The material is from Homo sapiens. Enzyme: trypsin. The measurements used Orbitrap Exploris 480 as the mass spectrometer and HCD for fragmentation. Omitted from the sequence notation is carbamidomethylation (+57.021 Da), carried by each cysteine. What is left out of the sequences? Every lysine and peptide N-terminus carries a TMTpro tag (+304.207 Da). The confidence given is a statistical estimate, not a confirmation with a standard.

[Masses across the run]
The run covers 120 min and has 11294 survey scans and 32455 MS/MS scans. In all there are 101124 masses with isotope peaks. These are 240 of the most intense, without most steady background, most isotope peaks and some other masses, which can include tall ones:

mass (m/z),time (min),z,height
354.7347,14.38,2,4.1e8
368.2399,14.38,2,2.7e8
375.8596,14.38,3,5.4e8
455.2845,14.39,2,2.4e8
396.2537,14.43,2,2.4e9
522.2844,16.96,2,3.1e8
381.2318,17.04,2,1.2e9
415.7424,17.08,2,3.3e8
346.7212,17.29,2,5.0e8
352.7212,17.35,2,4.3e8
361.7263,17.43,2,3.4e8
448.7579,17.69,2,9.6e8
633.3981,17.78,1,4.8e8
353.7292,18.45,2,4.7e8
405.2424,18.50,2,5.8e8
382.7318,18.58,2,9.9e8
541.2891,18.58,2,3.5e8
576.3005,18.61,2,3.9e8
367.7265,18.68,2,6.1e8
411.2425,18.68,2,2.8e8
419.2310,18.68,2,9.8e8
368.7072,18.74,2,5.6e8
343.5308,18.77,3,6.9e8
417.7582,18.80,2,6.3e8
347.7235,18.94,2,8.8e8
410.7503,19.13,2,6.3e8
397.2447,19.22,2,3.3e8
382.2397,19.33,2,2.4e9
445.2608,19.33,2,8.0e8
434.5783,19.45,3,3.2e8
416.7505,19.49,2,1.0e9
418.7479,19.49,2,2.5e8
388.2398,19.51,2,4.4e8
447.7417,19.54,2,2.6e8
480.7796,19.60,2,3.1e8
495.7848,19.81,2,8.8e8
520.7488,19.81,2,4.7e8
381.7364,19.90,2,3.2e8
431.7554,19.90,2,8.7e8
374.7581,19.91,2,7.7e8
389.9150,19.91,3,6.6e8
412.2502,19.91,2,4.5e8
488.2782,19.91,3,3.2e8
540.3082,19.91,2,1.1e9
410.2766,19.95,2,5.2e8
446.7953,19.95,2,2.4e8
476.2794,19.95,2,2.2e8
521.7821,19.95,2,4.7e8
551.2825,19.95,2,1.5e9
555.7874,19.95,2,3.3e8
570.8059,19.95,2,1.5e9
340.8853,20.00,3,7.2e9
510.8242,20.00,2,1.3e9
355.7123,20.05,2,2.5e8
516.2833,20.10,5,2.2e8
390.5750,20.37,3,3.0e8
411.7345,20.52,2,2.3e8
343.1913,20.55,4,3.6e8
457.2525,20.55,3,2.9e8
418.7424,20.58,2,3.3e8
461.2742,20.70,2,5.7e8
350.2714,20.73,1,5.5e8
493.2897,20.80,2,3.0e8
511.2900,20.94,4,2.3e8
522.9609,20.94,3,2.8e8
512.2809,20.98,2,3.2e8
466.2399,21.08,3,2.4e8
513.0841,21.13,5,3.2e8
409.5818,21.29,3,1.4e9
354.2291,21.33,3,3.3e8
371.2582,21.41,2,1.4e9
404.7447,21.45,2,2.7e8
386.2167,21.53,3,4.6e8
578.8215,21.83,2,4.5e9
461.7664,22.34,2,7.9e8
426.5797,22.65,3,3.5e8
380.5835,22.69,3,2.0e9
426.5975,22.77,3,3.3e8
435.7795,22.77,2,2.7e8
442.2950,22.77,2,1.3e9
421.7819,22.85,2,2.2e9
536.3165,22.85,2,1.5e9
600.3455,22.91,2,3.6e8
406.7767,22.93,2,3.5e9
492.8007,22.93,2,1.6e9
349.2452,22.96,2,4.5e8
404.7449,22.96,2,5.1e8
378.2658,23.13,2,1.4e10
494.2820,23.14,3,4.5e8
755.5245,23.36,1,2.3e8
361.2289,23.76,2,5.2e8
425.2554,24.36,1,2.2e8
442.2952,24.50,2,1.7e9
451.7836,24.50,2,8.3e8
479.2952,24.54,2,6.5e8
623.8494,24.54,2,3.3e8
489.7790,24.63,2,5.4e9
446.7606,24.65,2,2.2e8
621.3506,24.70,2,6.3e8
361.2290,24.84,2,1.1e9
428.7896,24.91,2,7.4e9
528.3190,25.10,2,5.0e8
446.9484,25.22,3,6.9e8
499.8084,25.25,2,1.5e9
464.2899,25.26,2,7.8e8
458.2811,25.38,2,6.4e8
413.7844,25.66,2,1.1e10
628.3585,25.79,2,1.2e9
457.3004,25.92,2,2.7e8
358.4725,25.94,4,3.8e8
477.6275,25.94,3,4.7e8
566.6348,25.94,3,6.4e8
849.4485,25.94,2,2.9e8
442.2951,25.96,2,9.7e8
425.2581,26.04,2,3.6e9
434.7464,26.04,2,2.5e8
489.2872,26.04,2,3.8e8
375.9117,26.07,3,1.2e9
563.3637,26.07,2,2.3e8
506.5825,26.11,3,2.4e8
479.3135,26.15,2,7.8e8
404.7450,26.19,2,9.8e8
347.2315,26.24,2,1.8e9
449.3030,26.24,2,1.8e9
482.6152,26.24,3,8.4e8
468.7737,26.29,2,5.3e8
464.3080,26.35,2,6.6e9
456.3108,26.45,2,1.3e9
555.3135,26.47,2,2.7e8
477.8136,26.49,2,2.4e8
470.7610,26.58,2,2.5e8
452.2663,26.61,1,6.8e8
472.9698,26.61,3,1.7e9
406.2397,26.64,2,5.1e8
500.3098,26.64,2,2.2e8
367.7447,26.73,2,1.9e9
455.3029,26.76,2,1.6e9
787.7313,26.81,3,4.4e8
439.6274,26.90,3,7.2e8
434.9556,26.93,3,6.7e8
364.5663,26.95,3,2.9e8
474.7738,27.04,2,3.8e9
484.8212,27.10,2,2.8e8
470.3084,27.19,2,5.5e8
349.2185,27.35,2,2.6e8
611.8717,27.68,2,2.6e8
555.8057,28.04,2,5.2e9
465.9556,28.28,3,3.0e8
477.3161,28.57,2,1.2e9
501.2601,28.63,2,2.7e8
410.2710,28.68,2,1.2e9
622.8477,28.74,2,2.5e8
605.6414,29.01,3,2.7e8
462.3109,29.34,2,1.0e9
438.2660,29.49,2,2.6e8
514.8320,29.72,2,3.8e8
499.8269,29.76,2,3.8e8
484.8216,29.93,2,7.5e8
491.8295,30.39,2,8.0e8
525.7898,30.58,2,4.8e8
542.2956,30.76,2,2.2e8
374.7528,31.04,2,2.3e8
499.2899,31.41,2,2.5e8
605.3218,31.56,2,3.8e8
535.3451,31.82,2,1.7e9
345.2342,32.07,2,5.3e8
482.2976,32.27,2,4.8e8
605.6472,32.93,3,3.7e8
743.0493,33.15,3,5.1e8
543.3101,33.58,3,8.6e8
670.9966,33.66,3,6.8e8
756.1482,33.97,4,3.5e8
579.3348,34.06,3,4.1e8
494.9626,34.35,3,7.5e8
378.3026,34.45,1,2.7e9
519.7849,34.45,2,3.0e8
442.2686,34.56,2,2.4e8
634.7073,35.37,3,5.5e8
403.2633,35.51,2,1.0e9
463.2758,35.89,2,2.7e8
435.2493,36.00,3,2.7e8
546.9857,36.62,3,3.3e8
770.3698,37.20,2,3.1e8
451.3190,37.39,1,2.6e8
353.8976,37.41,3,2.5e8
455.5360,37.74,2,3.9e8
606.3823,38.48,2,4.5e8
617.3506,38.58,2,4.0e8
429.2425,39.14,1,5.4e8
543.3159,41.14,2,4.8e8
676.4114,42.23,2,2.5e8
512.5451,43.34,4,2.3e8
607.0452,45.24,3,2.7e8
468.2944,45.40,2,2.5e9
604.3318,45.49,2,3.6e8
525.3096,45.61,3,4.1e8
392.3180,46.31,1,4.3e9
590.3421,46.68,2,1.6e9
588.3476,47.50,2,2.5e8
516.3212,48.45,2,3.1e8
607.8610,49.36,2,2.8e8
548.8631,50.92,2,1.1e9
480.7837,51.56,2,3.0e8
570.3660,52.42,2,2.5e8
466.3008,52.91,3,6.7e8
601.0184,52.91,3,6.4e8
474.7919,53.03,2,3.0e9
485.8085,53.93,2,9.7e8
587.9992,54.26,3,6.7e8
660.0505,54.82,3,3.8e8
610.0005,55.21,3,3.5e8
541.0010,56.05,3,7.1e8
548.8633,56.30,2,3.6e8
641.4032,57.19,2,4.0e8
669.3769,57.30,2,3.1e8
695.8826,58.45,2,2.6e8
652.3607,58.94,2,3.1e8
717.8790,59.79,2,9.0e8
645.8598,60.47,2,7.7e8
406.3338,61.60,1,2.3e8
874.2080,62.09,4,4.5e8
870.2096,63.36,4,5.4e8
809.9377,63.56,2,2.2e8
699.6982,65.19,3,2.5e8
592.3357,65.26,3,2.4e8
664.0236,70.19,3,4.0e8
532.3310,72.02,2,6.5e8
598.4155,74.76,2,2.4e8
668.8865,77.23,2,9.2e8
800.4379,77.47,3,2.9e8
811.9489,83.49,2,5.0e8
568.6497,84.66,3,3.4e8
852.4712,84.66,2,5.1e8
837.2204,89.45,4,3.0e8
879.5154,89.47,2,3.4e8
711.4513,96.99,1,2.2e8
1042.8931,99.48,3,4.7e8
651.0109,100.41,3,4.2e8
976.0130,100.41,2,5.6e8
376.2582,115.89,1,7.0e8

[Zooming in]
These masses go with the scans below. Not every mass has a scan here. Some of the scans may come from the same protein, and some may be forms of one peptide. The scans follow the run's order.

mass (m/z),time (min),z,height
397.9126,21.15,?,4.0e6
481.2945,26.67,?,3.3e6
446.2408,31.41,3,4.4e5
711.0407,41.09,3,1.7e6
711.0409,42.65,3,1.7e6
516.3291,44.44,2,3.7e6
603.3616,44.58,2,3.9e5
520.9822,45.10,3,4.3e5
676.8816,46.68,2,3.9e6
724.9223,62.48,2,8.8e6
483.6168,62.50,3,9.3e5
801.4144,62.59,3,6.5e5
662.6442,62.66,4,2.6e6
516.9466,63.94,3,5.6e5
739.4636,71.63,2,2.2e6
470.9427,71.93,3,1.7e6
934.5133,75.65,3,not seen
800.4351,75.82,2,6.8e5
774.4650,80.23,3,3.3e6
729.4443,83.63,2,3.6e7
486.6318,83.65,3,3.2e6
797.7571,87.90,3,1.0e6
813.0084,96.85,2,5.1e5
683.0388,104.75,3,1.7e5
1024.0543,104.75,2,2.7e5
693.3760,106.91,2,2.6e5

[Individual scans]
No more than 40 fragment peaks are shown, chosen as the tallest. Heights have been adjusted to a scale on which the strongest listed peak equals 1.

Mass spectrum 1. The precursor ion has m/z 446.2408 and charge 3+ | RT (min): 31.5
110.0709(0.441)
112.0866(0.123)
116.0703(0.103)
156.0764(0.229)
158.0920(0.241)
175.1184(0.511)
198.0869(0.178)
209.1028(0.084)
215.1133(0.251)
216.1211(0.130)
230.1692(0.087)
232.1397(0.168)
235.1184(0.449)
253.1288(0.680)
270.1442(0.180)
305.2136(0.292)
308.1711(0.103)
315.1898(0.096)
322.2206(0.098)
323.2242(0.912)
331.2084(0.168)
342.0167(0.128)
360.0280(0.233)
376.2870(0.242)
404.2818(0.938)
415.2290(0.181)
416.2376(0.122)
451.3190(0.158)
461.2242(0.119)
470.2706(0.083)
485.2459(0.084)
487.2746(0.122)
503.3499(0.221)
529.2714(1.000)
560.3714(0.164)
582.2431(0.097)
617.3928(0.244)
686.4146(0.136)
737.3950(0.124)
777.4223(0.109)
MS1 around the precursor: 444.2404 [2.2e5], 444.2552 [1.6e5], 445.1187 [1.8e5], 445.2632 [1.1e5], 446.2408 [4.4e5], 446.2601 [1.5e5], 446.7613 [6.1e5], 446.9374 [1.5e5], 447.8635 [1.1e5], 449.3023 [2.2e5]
Assignment: VVGGCVAHPH 0.99
Peak labels: 110.0709 = Imm-H, 156.0764 = y1, 235.1184 = y2-H2O, 253.1288 = y2, 305.2136 = cleaved tag, 308.1711 = internal-VAH, 376.2870 = a1, 404.2818 = b1, 461.2242 = y4, 503.3499 = b2, 560.3714 = b3, 617.3928 = b4, 777.4223 = b5

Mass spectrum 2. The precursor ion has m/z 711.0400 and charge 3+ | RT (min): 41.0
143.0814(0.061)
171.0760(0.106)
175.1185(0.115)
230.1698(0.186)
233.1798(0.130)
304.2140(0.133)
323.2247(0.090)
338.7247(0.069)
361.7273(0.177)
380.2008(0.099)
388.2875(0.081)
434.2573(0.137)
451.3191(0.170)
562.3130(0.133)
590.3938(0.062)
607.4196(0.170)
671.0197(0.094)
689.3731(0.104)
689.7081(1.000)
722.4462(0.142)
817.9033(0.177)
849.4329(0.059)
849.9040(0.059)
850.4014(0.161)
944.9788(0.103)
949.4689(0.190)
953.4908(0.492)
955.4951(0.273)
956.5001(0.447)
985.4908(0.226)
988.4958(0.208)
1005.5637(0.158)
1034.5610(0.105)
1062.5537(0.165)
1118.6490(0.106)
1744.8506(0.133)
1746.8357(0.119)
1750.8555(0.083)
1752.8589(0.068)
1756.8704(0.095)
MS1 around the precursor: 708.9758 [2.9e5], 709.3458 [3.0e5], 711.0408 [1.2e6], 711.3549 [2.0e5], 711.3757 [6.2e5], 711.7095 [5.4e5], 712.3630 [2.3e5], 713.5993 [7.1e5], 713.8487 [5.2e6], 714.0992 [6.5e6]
Assignment: EQQCVIM(+15.99)AEN(+0.98)RK 0.99
Peak labels: 304.2140 = y2^2, 361.7273 = y3^2, 434.2573 = b1, 451.3191 = y1, 562.3130 = b2, 590.3938 = y2-NH3, 607.4196 = y2, 689.7081 = parent-CH4SO^3, 722.4462 = y3, 849.4329 = y11^2, 850.4014 = b4, 949.4689 = b5, 1005.5637 = y6-CH4SO, 1034.5610 = a6, 1062.5537 = b6, 1118.6490 = y7-CH4SO

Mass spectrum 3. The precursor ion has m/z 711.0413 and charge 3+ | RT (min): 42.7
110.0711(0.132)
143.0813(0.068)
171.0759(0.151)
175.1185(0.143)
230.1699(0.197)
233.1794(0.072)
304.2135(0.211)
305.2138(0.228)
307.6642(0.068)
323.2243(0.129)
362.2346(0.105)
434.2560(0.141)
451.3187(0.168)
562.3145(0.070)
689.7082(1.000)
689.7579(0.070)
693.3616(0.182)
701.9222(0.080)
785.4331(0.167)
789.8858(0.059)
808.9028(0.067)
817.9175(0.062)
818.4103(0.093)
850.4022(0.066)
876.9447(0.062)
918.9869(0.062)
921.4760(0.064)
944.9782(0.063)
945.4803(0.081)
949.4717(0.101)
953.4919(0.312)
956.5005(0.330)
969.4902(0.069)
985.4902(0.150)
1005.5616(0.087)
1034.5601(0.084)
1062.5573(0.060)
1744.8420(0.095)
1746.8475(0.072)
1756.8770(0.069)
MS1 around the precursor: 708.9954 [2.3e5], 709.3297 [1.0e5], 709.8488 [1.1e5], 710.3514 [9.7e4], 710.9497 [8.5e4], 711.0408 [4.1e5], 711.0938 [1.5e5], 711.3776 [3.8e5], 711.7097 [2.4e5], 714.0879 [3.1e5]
The same precursor as scan 2, but 2 min later. Shared peaks include that scan's b1, b2, b4, b5, b6, y1 and y2^2.
Assignment: EQQCVIM(+15.99)AEN(+0.98)RK 0.85
Peak labels: 304.2135 = y2^2, 305.2138 = cleaved tag, 434.2560 = b1, 451.3187 = y1, 562.3145 = b2, 689.7082 = parent-CH4SO^3, 850.4022 = b4, 921.4760 = a5, 949.4717 = b5, 1005.5616 = y6-CH4SO, 1034.5601 = a6, 1062.5573 = b6

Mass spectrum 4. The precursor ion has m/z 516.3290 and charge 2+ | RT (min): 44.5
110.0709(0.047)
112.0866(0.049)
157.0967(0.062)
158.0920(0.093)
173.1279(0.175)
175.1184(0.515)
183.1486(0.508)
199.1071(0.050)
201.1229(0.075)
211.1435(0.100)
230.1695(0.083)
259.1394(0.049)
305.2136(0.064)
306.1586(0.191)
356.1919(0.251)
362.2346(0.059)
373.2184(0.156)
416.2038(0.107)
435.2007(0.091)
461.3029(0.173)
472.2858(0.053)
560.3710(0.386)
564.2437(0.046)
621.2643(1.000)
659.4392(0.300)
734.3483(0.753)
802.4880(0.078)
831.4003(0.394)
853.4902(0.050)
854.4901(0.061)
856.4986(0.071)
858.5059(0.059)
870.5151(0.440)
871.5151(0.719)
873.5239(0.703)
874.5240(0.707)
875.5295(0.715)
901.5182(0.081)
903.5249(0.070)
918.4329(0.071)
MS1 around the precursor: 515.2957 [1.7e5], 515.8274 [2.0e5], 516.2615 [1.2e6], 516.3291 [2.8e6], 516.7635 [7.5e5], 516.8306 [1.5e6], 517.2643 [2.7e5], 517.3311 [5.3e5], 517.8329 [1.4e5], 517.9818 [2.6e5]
Assignment: GVVVPTR 0.98
Peak labels: 112.0866 = Imm-R-NH3, 158.0920 = y1-NH3, 175.1184 = y1, 259.1394 = y2-NH3, 305.2136 = cleaved tag, 356.1919 = y3-NH3, 362.2346 = b1, 373.2184 = y3, 461.3029 = b2, 472.2858 = y4, 560.3710 = b3, 659.4392 = b4

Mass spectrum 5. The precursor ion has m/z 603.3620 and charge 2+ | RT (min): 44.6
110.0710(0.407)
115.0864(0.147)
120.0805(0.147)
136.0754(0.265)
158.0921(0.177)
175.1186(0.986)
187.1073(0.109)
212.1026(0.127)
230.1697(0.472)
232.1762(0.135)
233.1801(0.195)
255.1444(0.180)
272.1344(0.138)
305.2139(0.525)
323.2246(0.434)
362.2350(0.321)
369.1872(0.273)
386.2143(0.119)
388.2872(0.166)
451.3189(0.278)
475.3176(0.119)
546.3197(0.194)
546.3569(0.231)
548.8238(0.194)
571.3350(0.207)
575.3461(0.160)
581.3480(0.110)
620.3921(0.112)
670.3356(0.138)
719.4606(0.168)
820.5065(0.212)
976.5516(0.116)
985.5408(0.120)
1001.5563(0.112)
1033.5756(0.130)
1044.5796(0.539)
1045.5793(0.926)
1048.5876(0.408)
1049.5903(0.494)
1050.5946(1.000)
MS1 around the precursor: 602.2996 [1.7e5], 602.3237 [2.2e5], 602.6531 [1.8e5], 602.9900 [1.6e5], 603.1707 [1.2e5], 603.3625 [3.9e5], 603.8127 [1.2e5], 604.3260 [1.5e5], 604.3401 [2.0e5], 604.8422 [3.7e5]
Assignment: TITVTPNR 0.98
Peak labels: 158.0921 = y1-NH3, 175.1186 = y1, 272.1344 = y2-NH3, 305.2139 = cleaved tag, 369.1872 = y3-NH3, 386.2143 = y3, 620.3921 = b3, 719.4606 = b4, 820.5065 = b5

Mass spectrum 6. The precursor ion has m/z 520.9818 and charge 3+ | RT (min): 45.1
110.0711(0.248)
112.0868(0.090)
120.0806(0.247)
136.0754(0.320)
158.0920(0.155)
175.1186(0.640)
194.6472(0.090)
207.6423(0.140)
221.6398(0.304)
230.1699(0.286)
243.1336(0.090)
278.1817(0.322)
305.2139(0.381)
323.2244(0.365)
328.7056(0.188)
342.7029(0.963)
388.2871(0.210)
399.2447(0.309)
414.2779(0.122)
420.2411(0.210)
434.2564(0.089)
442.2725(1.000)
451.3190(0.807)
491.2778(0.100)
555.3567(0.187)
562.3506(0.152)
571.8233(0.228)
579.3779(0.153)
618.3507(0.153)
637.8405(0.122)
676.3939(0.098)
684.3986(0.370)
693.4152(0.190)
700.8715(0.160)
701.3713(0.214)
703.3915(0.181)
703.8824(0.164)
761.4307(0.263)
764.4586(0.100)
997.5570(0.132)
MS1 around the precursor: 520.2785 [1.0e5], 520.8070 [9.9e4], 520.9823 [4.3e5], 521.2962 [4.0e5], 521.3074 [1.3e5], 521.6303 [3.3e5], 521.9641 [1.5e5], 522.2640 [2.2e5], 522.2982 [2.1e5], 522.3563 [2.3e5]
Assignment: HLELANQK 0.99
Peak labels: 110.0711 = Imm-H, 221.6398 = b1^2, 243.1336 = internal-LE, 278.1817 = b2^2, 305.2139 = cleaved tag, 342.7029 = b3^2, 399.2447 = b4^2, 414.2779 = a1, 442.2725 = b1, 451.3190 = y1, 555.3567 = b2, 562.3506 = y2-NH3, 579.3779 = y2, 676.3939 = y3-NH3, 684.3986 = b3, 693.4152 = y3, 764.4586 = y4

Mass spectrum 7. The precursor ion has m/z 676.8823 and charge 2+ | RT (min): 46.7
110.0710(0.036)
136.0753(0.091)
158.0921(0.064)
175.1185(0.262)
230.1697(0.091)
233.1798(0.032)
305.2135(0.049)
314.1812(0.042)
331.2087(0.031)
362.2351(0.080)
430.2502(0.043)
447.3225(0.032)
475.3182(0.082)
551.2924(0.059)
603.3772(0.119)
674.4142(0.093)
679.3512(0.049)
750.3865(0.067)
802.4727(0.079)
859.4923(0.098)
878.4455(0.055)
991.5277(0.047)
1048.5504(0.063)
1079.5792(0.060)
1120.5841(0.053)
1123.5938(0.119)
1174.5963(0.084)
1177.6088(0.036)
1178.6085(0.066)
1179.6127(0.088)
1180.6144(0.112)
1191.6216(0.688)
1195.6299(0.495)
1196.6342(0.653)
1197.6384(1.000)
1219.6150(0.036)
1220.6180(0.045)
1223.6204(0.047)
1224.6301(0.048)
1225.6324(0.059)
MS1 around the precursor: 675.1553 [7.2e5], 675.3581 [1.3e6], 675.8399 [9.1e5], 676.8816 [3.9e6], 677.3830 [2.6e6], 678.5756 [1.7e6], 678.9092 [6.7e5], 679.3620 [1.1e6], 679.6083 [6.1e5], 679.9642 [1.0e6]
Assignment: GLQAQGYGVR 0.99
Peak labels: 136.0753 = Imm-Y, 158.0921 = y1-NH3, 175.1185 = y1, 305.2135 = cleaved tag, 314.1812 = y3-NH3, 331.2087 = y3, 362.2351 = b1, 447.3225 = a2, 475.3182 = b2, 551.2924 = y5, 603.3772 = b3, 674.4142 = b4, 679.3512 = y6, 750.3865 = y7, 802.4727 = b5, 859.4923 = b6, 878.4455 = y8, 991.5277 = y9, 1079.5792 = b8

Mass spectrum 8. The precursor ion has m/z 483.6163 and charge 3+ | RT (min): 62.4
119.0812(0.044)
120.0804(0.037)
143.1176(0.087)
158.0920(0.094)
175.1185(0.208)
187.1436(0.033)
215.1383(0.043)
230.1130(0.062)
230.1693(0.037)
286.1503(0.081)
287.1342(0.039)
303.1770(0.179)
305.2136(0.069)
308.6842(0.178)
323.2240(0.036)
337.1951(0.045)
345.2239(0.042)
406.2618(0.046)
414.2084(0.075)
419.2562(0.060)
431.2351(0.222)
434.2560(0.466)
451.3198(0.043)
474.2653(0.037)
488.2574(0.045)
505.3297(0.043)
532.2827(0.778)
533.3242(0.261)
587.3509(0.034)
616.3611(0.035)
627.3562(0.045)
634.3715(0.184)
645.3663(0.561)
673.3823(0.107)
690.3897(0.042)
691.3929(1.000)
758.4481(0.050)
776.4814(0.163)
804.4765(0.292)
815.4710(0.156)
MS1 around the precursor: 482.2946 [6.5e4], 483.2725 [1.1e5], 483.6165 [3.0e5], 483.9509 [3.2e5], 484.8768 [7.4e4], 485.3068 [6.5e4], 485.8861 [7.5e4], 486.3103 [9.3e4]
Assignment: EVTGIITQGAR 0.99
Peak labels: 158.0920 = y1-NH3, 175.1185 = y1, 187.1436 = internal-IT-CO, 215.1383 = internal-IT, 230.1130 = internal-TQ, 286.1503 = y3-NH3, 287.1342 = internal-TQG, 303.1770 = y3, 305.2136 = cleaved tag, 406.2618 = a1, 414.2084 = y4-NH3, 431.2351 = y4, 434.2560 = b1, 505.3297 = a2, 532.2827 = y5, 533.3242 = b2, 616.3611 = b3-H2O, 627.3562 = y6-H2O, 634.3715 = b3, 645.3663 = y6, 673.3823 = b4-H2O, 691.3929 = b4, 758.4481 = y7, 776.4814 = a5, 804.4765 = b5, 815.4710 = y8

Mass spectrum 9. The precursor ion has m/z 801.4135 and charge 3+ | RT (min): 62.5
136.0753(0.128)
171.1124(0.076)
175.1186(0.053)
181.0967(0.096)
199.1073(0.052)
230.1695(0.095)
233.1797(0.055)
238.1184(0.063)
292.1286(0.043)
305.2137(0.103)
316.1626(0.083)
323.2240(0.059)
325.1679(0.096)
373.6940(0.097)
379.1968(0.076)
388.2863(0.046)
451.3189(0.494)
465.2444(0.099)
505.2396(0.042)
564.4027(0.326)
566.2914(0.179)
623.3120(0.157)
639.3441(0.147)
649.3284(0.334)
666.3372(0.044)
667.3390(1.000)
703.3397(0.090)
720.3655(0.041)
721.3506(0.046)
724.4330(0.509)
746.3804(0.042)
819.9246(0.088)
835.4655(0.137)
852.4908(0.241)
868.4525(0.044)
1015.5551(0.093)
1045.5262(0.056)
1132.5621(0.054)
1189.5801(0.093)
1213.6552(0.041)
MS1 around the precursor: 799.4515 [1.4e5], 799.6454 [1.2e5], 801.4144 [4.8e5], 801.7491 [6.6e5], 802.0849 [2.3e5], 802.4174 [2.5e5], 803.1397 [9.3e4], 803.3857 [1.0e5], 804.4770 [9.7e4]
Assignment: CTTPPPSSGPTYQCLK 0.99
Peak labels: 136.0753 = Imm-Y, 171.1124 = internal-TP-CO, 181.0967 = internal-TP-H2O, 199.1073 = internal-TP, 292.1286 = internal-YQ, 305.2137 = cleaved tag, 379.1968 = internal-PPPS, 451.3189 = y1, 465.2444 = b1, 564.4027 = y2, 566.2914 = b2, 639.3441 = a3, 649.3284 = b3-H2O, 667.3390 = b3, 724.4330 = y3, 746.3804 = b4-H2O, 819.9246 = y12^2, 835.4655 = y4-NH3, 852.4908 = y4, 868.4525 = y13^2, 1015.5551 = y5, 1045.5262 = b7, 1132.5621 = b8, 1189.5801 = b9, 1213.6552 = y7

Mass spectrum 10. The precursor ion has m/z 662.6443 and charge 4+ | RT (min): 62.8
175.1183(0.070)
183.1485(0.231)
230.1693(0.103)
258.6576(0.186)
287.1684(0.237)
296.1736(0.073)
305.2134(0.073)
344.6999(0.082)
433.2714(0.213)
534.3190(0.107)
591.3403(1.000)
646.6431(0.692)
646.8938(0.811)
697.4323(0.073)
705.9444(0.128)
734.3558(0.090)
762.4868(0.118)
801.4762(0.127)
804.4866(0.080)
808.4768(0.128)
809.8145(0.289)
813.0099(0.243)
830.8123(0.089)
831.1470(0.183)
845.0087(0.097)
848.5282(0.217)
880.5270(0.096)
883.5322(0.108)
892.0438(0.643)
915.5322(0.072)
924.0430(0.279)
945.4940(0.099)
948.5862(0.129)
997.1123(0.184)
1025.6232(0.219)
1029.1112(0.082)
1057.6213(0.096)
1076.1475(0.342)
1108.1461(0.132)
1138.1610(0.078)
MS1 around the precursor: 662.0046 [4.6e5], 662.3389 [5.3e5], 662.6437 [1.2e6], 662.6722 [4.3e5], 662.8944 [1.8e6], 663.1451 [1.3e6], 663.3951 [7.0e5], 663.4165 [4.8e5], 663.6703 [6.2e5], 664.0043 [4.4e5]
Assignment: QTGPISATLVM(+15.99)TRPIKGPR 0.90
Peak labels: 175.1183 = y1, 305.2134 = cleaved tag, 433.2714 = b1, 534.3190 = b2, 591.3403 = b3, 646.6431 = parent-CH4SO^4, 646.8938 = parent-CH4SO^4 M+1, 801.4762 = b5, 813.0099 = y12-CH4SO^2, 845.0087 = y12^2, 848.5282 = y13-CH4SO^2, 880.5270 = y13^2, 892.0438 = y14-CH4SO^2, 915.5322 = y14-NH3^2, 924.0430 = y14^2, 997.1123 = y16-CH4SO^2, 1025.6232 = y17-CH4SO^2, 1029.1112 = y16^2, 1057.6213 = y17^2, 1076.1475 = y18-CH4SO^2, 1108.1461 = y18^2

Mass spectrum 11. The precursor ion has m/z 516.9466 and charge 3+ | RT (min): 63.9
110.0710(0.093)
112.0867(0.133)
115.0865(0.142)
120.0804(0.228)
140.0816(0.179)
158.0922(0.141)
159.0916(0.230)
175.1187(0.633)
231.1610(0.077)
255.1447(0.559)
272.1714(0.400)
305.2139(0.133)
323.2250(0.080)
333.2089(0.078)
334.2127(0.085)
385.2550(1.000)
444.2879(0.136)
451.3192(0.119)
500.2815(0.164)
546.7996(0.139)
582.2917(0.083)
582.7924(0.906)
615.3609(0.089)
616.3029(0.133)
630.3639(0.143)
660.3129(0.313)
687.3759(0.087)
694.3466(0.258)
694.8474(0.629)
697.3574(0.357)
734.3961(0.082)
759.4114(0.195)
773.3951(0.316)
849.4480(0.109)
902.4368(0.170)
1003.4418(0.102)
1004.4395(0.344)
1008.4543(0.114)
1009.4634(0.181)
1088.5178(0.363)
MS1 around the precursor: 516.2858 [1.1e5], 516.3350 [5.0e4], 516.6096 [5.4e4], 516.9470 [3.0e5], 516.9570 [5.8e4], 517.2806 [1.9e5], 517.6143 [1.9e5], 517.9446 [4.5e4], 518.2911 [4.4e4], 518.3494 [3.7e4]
Assignment: RWELCDIPR 0.99
Peak labels: 112.0867 = Imm-R-NH3, 158.0922 = y1-NH3, 159.0916 = Imm-W, 175.1187 = y1, 231.1610 = b1^2, 255.1447 = y2-NH3, 272.1714 = y2, 305.2139 = cleaved tag, 385.2550 = y3, 500.2815 = y4, 582.7924 = b6^2, 630.3639 = b2-NH3, 660.3129 = y5, 759.4114 = b3-NH3, 773.3951 = y6, 902.4368 = y7, 1088.5178 = y8

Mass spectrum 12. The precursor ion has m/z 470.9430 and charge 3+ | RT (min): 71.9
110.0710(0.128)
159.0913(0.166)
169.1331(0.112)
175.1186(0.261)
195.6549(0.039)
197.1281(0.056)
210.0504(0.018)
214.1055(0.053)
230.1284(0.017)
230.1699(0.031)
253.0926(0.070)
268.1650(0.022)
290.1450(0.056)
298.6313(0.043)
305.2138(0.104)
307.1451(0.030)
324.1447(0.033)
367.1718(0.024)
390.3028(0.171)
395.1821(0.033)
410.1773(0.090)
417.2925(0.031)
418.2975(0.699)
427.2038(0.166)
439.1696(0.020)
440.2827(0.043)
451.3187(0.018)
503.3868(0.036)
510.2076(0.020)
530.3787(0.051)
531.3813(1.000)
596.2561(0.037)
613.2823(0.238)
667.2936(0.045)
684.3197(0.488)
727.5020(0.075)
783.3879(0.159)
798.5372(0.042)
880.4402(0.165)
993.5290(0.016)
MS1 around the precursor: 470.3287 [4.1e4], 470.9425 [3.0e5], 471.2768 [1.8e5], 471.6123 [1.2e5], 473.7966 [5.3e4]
Assignment: ILPVAWHN(+0.98)R 0.99
Peak labels: 110.0710 = Imm-H, 159.0913 = Imm-W, 169.1331 = internal-PV-CO, 175.1186 = y1, 197.1281 = internal-PV, 214.1055 = y3^2, 253.0926 = internal-HN(+0.98), 268.1650 = internal-PVA, 290.1450 = y2, 298.6313 = y4-NH3^2, 305.2138 = cleaved tag, 307.1451 = y4^2, 324.1447 = internal-WH, 390.3028 = a1, 395.1821 = internal-AWH, 410.1773 = y3-NH3, 418.2975 = b1, 427.2038 = y3, 439.1696 = internal-WHN(+0.98), 503.3868 = a2, 510.2076 = internal-AWHN(+0.98), 531.3813 = b2, 596.2561 = y4-NH3, 613.2823 = y4, 667.2936 = y5-NH3, 684.3197 = y5, 727.5020 = b4, 783.3879 = y6, 798.5372 = b5, 880.4402 = y7, 993.5290 = y8

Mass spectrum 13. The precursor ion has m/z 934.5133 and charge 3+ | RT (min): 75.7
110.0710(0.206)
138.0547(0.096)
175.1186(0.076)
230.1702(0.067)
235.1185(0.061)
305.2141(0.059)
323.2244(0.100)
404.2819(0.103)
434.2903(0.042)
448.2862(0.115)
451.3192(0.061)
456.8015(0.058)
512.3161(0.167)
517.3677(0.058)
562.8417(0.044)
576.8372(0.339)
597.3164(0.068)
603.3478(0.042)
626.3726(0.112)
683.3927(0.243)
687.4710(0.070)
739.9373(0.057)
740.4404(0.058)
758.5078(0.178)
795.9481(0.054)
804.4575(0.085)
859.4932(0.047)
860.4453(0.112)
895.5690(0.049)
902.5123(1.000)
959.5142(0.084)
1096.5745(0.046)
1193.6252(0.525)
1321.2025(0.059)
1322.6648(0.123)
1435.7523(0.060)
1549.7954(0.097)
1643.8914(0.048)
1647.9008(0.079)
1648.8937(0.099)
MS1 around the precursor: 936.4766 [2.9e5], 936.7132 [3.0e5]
Assignment: VILGAHQEVNLEPHVQEIEVSR at M+1 0.99
Peak labels: 110.0710 = Imm-H, 175.1186 = y1, 235.1185 = internal-PH, 305.2141 = cleaved tag, 404.2819 = b1, 448.2862 = b6^2, 512.3161 = b7^2, 517.3677 = b2, 576.8372 = b8^2, 597.3164 = y10^2, 603.3478 = y5, 626.3726 = b9^2, 683.3927 = b10^2, 687.4710 = b4, 739.9373 = b11^2, 740.4404 = b11^2 M+1, 758.5078 = b5, 795.9481 = b12-NH3^2, 804.4575 = b12^2, 860.4453 = y7, 895.5690 = b6, 959.5142 = y8, 1096.5745 = y9, 1193.6252 = y10, 1322.6648 = y11, 1435.7523 = y12, 1549.7954 = y13

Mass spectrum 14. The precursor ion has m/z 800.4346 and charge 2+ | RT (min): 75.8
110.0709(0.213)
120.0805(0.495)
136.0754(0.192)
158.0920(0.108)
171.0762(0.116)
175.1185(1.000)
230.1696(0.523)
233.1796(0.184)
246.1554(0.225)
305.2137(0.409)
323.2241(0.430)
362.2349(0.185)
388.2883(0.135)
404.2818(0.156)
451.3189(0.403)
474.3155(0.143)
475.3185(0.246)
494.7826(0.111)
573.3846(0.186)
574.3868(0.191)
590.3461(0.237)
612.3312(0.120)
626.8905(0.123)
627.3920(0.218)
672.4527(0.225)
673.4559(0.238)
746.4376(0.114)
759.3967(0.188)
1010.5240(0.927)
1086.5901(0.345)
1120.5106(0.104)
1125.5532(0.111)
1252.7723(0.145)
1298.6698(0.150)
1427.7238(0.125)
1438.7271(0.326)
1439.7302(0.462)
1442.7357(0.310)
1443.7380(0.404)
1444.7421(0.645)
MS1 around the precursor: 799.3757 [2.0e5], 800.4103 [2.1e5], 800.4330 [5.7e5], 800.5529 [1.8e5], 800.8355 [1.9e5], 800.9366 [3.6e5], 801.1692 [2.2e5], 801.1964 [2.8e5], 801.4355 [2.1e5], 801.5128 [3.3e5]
Assignment: GIDGVSVTSFSAR 0.99
Peak labels: 120.0805 = Imm-F, 158.0920 = y1-NH3, 175.1185 = y1, 246.1554 = y2, 305.2137 = cleaved tag, 362.2349 = b1, 475.3185 = b2, 590.3461 = b3, 746.4376 = b5, 1010.5240 = y10, 1125.5532 = y11

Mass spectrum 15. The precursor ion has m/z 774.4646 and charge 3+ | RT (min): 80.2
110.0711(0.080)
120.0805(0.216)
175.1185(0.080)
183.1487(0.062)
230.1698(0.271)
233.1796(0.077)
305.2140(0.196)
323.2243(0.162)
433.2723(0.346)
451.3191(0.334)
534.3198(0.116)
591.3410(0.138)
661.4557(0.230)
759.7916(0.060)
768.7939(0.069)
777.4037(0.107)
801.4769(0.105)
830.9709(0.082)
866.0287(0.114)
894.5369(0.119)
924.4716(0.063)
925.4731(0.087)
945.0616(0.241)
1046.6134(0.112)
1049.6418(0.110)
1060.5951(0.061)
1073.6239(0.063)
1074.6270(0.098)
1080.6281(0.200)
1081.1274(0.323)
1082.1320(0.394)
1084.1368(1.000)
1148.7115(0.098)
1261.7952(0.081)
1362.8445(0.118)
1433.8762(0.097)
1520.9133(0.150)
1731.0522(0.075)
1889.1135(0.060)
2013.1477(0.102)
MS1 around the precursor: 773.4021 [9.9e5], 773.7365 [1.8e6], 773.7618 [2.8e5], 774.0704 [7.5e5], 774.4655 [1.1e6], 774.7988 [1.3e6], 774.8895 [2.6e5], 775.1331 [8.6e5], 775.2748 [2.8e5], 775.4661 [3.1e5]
Compared with scan 10, this peptide measures about 326.18 Da lighter. Shared peaks include that scan's b1, b2, b3 and b5. Moved by the same mass, divided by the ion's charge: scan 10's y16^2 to 866.0287 (y13^2 here), y17^2 to 894.5369 (y14^2 here), y18^2 to 945.0616 (y15^2 here).
Assignment: QTGPISATLVMTRPIK 0.99
Peak labels: 305.2140 = cleaved tag, 433.2723 = b1, 451.3191 = y1, 534.3198 = b2, 591.3410 = b3, 661.4557 = y3, 768.7939 = parent-NH3^3, 801.4769 = b5, 830.9709 = b13^2, 866.0287 = y13^2, 894.5369 = y14^2, 945.0616 = y15^2, 1049.6418 = y6, 1060.5951 = b8, 1148.7115 = y7, 1261.7952 = y8, 1362.8445 = y9, 1433.8762 = y10, 1520.9133 = y11, 1731.0522 = y13, 1889.1135 = y15

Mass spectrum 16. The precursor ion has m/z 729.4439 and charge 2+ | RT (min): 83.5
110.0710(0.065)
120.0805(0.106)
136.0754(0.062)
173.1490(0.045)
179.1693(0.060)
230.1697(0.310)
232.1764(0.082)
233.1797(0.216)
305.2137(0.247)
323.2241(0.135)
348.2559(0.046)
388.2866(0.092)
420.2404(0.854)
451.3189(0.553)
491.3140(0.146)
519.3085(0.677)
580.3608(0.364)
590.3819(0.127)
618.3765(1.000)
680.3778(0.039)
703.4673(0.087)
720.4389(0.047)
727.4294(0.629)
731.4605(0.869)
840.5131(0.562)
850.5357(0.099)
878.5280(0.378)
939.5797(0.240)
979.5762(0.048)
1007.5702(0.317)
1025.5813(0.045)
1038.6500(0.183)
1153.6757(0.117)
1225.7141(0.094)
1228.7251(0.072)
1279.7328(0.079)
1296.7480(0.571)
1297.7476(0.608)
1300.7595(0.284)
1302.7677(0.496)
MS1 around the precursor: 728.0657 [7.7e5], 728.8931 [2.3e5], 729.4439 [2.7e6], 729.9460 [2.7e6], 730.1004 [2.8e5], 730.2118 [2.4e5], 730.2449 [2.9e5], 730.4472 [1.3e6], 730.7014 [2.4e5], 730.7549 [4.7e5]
Assignment: DVVLFEK 0.99
Peak labels: 120.0805 = Imm-F, 305.2137 = cleaved tag, 420.2404 = b1, 451.3189 = y1, 491.3140 = a2, 519.3085 = b2, 580.3608 = y2, 590.3819 = a3, 618.3765 = b3, 703.4673 = a4, 720.4389 = parent-H2O^2, 727.4294 = y3, 731.4605 = b4, 840.5131 = y4, 850.5357 = a5, 878.5280 = b5, 939.5797 = y5, 979.5762 = a6, 1007.5702 = b6, 1038.6500 = y6

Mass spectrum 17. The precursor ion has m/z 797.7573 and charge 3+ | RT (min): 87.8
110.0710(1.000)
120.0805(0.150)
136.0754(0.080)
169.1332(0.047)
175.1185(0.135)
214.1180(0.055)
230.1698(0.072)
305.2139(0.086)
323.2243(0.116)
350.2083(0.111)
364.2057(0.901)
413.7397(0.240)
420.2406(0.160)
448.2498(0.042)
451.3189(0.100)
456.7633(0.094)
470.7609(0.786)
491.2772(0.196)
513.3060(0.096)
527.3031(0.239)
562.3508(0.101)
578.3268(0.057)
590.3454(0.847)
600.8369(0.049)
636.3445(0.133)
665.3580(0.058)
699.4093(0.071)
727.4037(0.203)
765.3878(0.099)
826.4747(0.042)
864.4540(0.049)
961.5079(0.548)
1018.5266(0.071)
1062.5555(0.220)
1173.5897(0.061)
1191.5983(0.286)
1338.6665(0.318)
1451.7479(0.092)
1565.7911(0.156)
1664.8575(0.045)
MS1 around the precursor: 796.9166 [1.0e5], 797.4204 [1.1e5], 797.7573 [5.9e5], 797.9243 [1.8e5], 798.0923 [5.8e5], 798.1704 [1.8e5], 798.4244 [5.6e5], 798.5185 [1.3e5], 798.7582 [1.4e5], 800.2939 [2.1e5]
Assignment: N(+0.98)AVHVNLFETPVEAQYVR 0.99
Peak labels: 110.0710 = Imm-H, 120.0805 = Imm-F, 136.0754 = Imm-Y, 175.1185 = y1, 214.1180 = internal-VN, 305.2139 = cleaved tag, 364.2057 = b4^2, 413.7397 = b5^2, 420.2406 = b1, 470.7609 = b6^2, 491.2772 = b2, 527.3031 = b7^2, 562.3508 = a3, 590.3454 = b3, 600.8369 = b8^2, 636.3445 = y5, 665.3580 = b9^2, 699.4093 = a4, 727.4037 = b4, 765.3878 = y6, 826.4747 = b5, 864.4540 = y7, 961.5079 = y8, 1062.5555 = y9, 1173.5897 = y10-H2O, 1191.5983 = y10, 1338.6665 = y11, 1451.7479 = y12, 1565.7911 = y13, 1664.8575 = y14

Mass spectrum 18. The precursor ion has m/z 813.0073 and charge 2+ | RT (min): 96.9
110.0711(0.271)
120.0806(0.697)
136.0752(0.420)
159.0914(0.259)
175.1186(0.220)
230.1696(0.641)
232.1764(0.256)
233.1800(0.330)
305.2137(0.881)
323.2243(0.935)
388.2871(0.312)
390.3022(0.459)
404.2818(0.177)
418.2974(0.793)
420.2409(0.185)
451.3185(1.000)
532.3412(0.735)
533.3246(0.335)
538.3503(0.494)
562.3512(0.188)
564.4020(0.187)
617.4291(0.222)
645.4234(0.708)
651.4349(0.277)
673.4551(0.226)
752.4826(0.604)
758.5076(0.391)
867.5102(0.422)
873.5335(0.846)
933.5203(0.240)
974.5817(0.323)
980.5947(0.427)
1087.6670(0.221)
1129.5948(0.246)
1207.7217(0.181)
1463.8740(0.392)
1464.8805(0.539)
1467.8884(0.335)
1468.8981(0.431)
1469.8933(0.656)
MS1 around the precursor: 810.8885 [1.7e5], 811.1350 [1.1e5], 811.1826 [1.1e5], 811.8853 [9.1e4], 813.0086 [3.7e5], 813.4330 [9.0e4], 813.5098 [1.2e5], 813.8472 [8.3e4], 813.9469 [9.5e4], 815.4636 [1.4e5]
Assignment: LNILDTLSK 0.99
Peak labels: 305.2137 = cleaved tag, 390.3022 = a1, 418.2974 = b1, 451.3185 = y1, 532.3412 = b2, 538.3503 = y2, 617.4291 = a3, 645.4234 = b3, 651.4349 = y3, 752.4826 = y4, 758.5076 = b4, 867.5102 = y5, 873.5335 = b5, 974.5817 = b6, 980.5947 = y6, 1087.6670 = b7, 1207.7217 = y8

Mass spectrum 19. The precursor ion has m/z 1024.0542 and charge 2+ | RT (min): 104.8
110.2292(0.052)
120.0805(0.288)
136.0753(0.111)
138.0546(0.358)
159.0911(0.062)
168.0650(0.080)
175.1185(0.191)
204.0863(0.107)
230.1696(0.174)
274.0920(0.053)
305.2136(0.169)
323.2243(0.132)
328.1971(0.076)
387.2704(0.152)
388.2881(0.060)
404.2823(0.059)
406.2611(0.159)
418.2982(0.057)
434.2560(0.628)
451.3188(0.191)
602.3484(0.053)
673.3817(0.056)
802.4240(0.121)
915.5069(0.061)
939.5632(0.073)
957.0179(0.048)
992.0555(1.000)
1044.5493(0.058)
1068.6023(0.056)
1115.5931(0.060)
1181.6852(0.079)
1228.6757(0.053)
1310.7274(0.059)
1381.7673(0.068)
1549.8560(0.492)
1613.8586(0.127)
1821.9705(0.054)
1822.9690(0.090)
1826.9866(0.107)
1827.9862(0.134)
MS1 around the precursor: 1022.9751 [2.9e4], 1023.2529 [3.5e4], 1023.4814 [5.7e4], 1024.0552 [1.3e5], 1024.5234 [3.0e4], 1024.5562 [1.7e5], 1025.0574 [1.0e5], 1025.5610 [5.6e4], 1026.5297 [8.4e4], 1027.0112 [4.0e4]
Assignment: EPAAEIEALLGM(+15.99)DLVR 0.99
Peak labels: 175.1185 = y1, 305.2136 = cleaved tag, 387.2704 = y3, 406.2611 = a1, 434.2560 = b1, 602.3484 = b3, 673.3817 = b4, 802.4240 = b5, 915.5069 = b6, 939.5632 = y9-CH4SO, 992.0555 = parent-CH4SO^2, 1044.5493 = b7, 1068.6023 = y10-CH4SO, 1115.5931 = b8, 1181.6852 = y11-CH4SO, 1228.6757 = b9, 1310.7274 = y12-CH4SO, 1381.7673 = y13-CH4SO, 1549.8560 = y15-CH4SO, 1613.8586 = y15

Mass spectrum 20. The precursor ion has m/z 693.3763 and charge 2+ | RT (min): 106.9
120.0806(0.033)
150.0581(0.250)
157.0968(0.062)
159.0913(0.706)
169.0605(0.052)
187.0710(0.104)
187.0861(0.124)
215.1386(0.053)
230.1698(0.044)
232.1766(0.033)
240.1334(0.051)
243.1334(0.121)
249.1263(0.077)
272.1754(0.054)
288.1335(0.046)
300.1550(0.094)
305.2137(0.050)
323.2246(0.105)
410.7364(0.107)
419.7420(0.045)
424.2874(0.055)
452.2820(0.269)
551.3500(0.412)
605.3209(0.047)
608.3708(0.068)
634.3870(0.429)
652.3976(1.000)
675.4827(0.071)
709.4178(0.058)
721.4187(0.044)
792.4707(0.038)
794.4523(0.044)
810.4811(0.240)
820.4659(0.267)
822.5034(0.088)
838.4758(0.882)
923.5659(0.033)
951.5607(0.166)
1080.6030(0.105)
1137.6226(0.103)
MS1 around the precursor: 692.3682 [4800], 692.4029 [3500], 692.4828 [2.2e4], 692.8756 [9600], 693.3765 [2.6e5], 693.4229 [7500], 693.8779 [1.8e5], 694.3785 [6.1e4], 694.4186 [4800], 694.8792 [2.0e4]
Assignment: FVTWIEGVM 0.99
Peak labels: 120.0806 = Imm-F, 150.0581 = y1, 157.0968 = internal-GV, 159.0913 = Imm-W, 169.0605 = internal-EG-H2O, 187.0710 = internal-EG, 215.1386 = internal-IE-CO, 243.1334 = internal-IE, 249.1263 = y2, 288.1335 = internal-TW, 300.1550 = internal-IEG, 305.2137 = cleaved tag, 424.2874 = a1, 452.2820 = b1, 551.3500 = b2, 634.3870 = b3-H2O, 652.3976 = b3, 810.4811 = a4, 820.4659 = b4-H2O, 838.4758 = b4, 923.5659 = a5, 951.5607 = b5, 1080.6030 = b6, 1137.6226 = b7

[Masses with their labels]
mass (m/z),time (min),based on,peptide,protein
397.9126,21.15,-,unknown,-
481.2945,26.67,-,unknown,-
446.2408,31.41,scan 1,VVGGCVAHPH,PLG
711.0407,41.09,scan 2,EQQCVIM(+15.99)AEN(+0.98)RK,PLG (or a close relative)
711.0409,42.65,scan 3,EQQCVIM(+15.99)AEN(+0.98)RK,PLG (or a close relative)
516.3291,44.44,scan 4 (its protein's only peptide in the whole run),GVVVPTR,MMP9 (rests on one peptide)
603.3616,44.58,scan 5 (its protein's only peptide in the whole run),TITVTPNR,ITGA6 (rests on one peptide)
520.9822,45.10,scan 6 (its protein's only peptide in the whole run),HLELANQK,CCDC3 (rests on one peptide)
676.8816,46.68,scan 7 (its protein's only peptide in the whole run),GLQAQGYGVR,TNFSF13 (or a close relative) (rests on one peptide)
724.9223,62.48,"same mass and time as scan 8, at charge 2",EVTGIITQGAR,MFGE8
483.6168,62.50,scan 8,EVTGIITQGAR,MFGE8
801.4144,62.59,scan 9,CTTPPPSSGPTYQCLK,PLG
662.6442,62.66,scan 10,QTGPISATLVM(+15.99)TRPIKGPR,FBLN5
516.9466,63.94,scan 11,RWELCDIPR,PLG
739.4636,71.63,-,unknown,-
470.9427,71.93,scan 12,ILPVAWHN(+0.98)R,MFGE8
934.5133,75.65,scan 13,VILGAHQEVNLEPHVQEIEVSR at M+1,PLG
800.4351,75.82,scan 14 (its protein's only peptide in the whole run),GIDGVSVTSFSAR,NIF3L1 (rests on one peptide)
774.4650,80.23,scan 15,QTGPISATLVMTRPIK,FBLN5
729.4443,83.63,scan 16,DVVLFEK,PLG (or a close relative)
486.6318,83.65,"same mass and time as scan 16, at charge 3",DVVLFEK,PLG (or a close relative)
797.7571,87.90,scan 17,N(+0.98)AVHVNLFETPVEAQYVR,MFGE8
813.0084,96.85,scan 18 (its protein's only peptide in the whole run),LNILDTLSK,PSMD2 (rests on one peptide)
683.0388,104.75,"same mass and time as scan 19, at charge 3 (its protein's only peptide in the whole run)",EPAAEIEALLGM(+15.99)DLVR,SCRN1 (rests on one peptide)
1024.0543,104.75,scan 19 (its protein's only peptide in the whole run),EPAAEIEALLGM(+15.99)DLVR,SCRN1 (rests on one peptide)
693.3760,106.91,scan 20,FVTWIEGVM,PLG

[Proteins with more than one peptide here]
- Scans 1, 2, 3, 9, 11, 13, 16 and 20: 7 peptides of Plasminogen (PLG, P00747). These scans cover residues 70-81, 90-96, 253-277, 581-590, 635-656 and 799-807 of its 810 residues. 2 of the peptides could also come from a close relative.
- Scans 8, 12 and 17: 3 peptides of Lactadherin (MFGE8, Q08431). These scans cover residues 189-206, 298-308 and 369-377 of its 387 residues.
- Scans 10 and 15: 2 peptides of Fibulin-5 (FBLN5, Q9UBX5). These scans cover residues 396-414 of its 448 residues.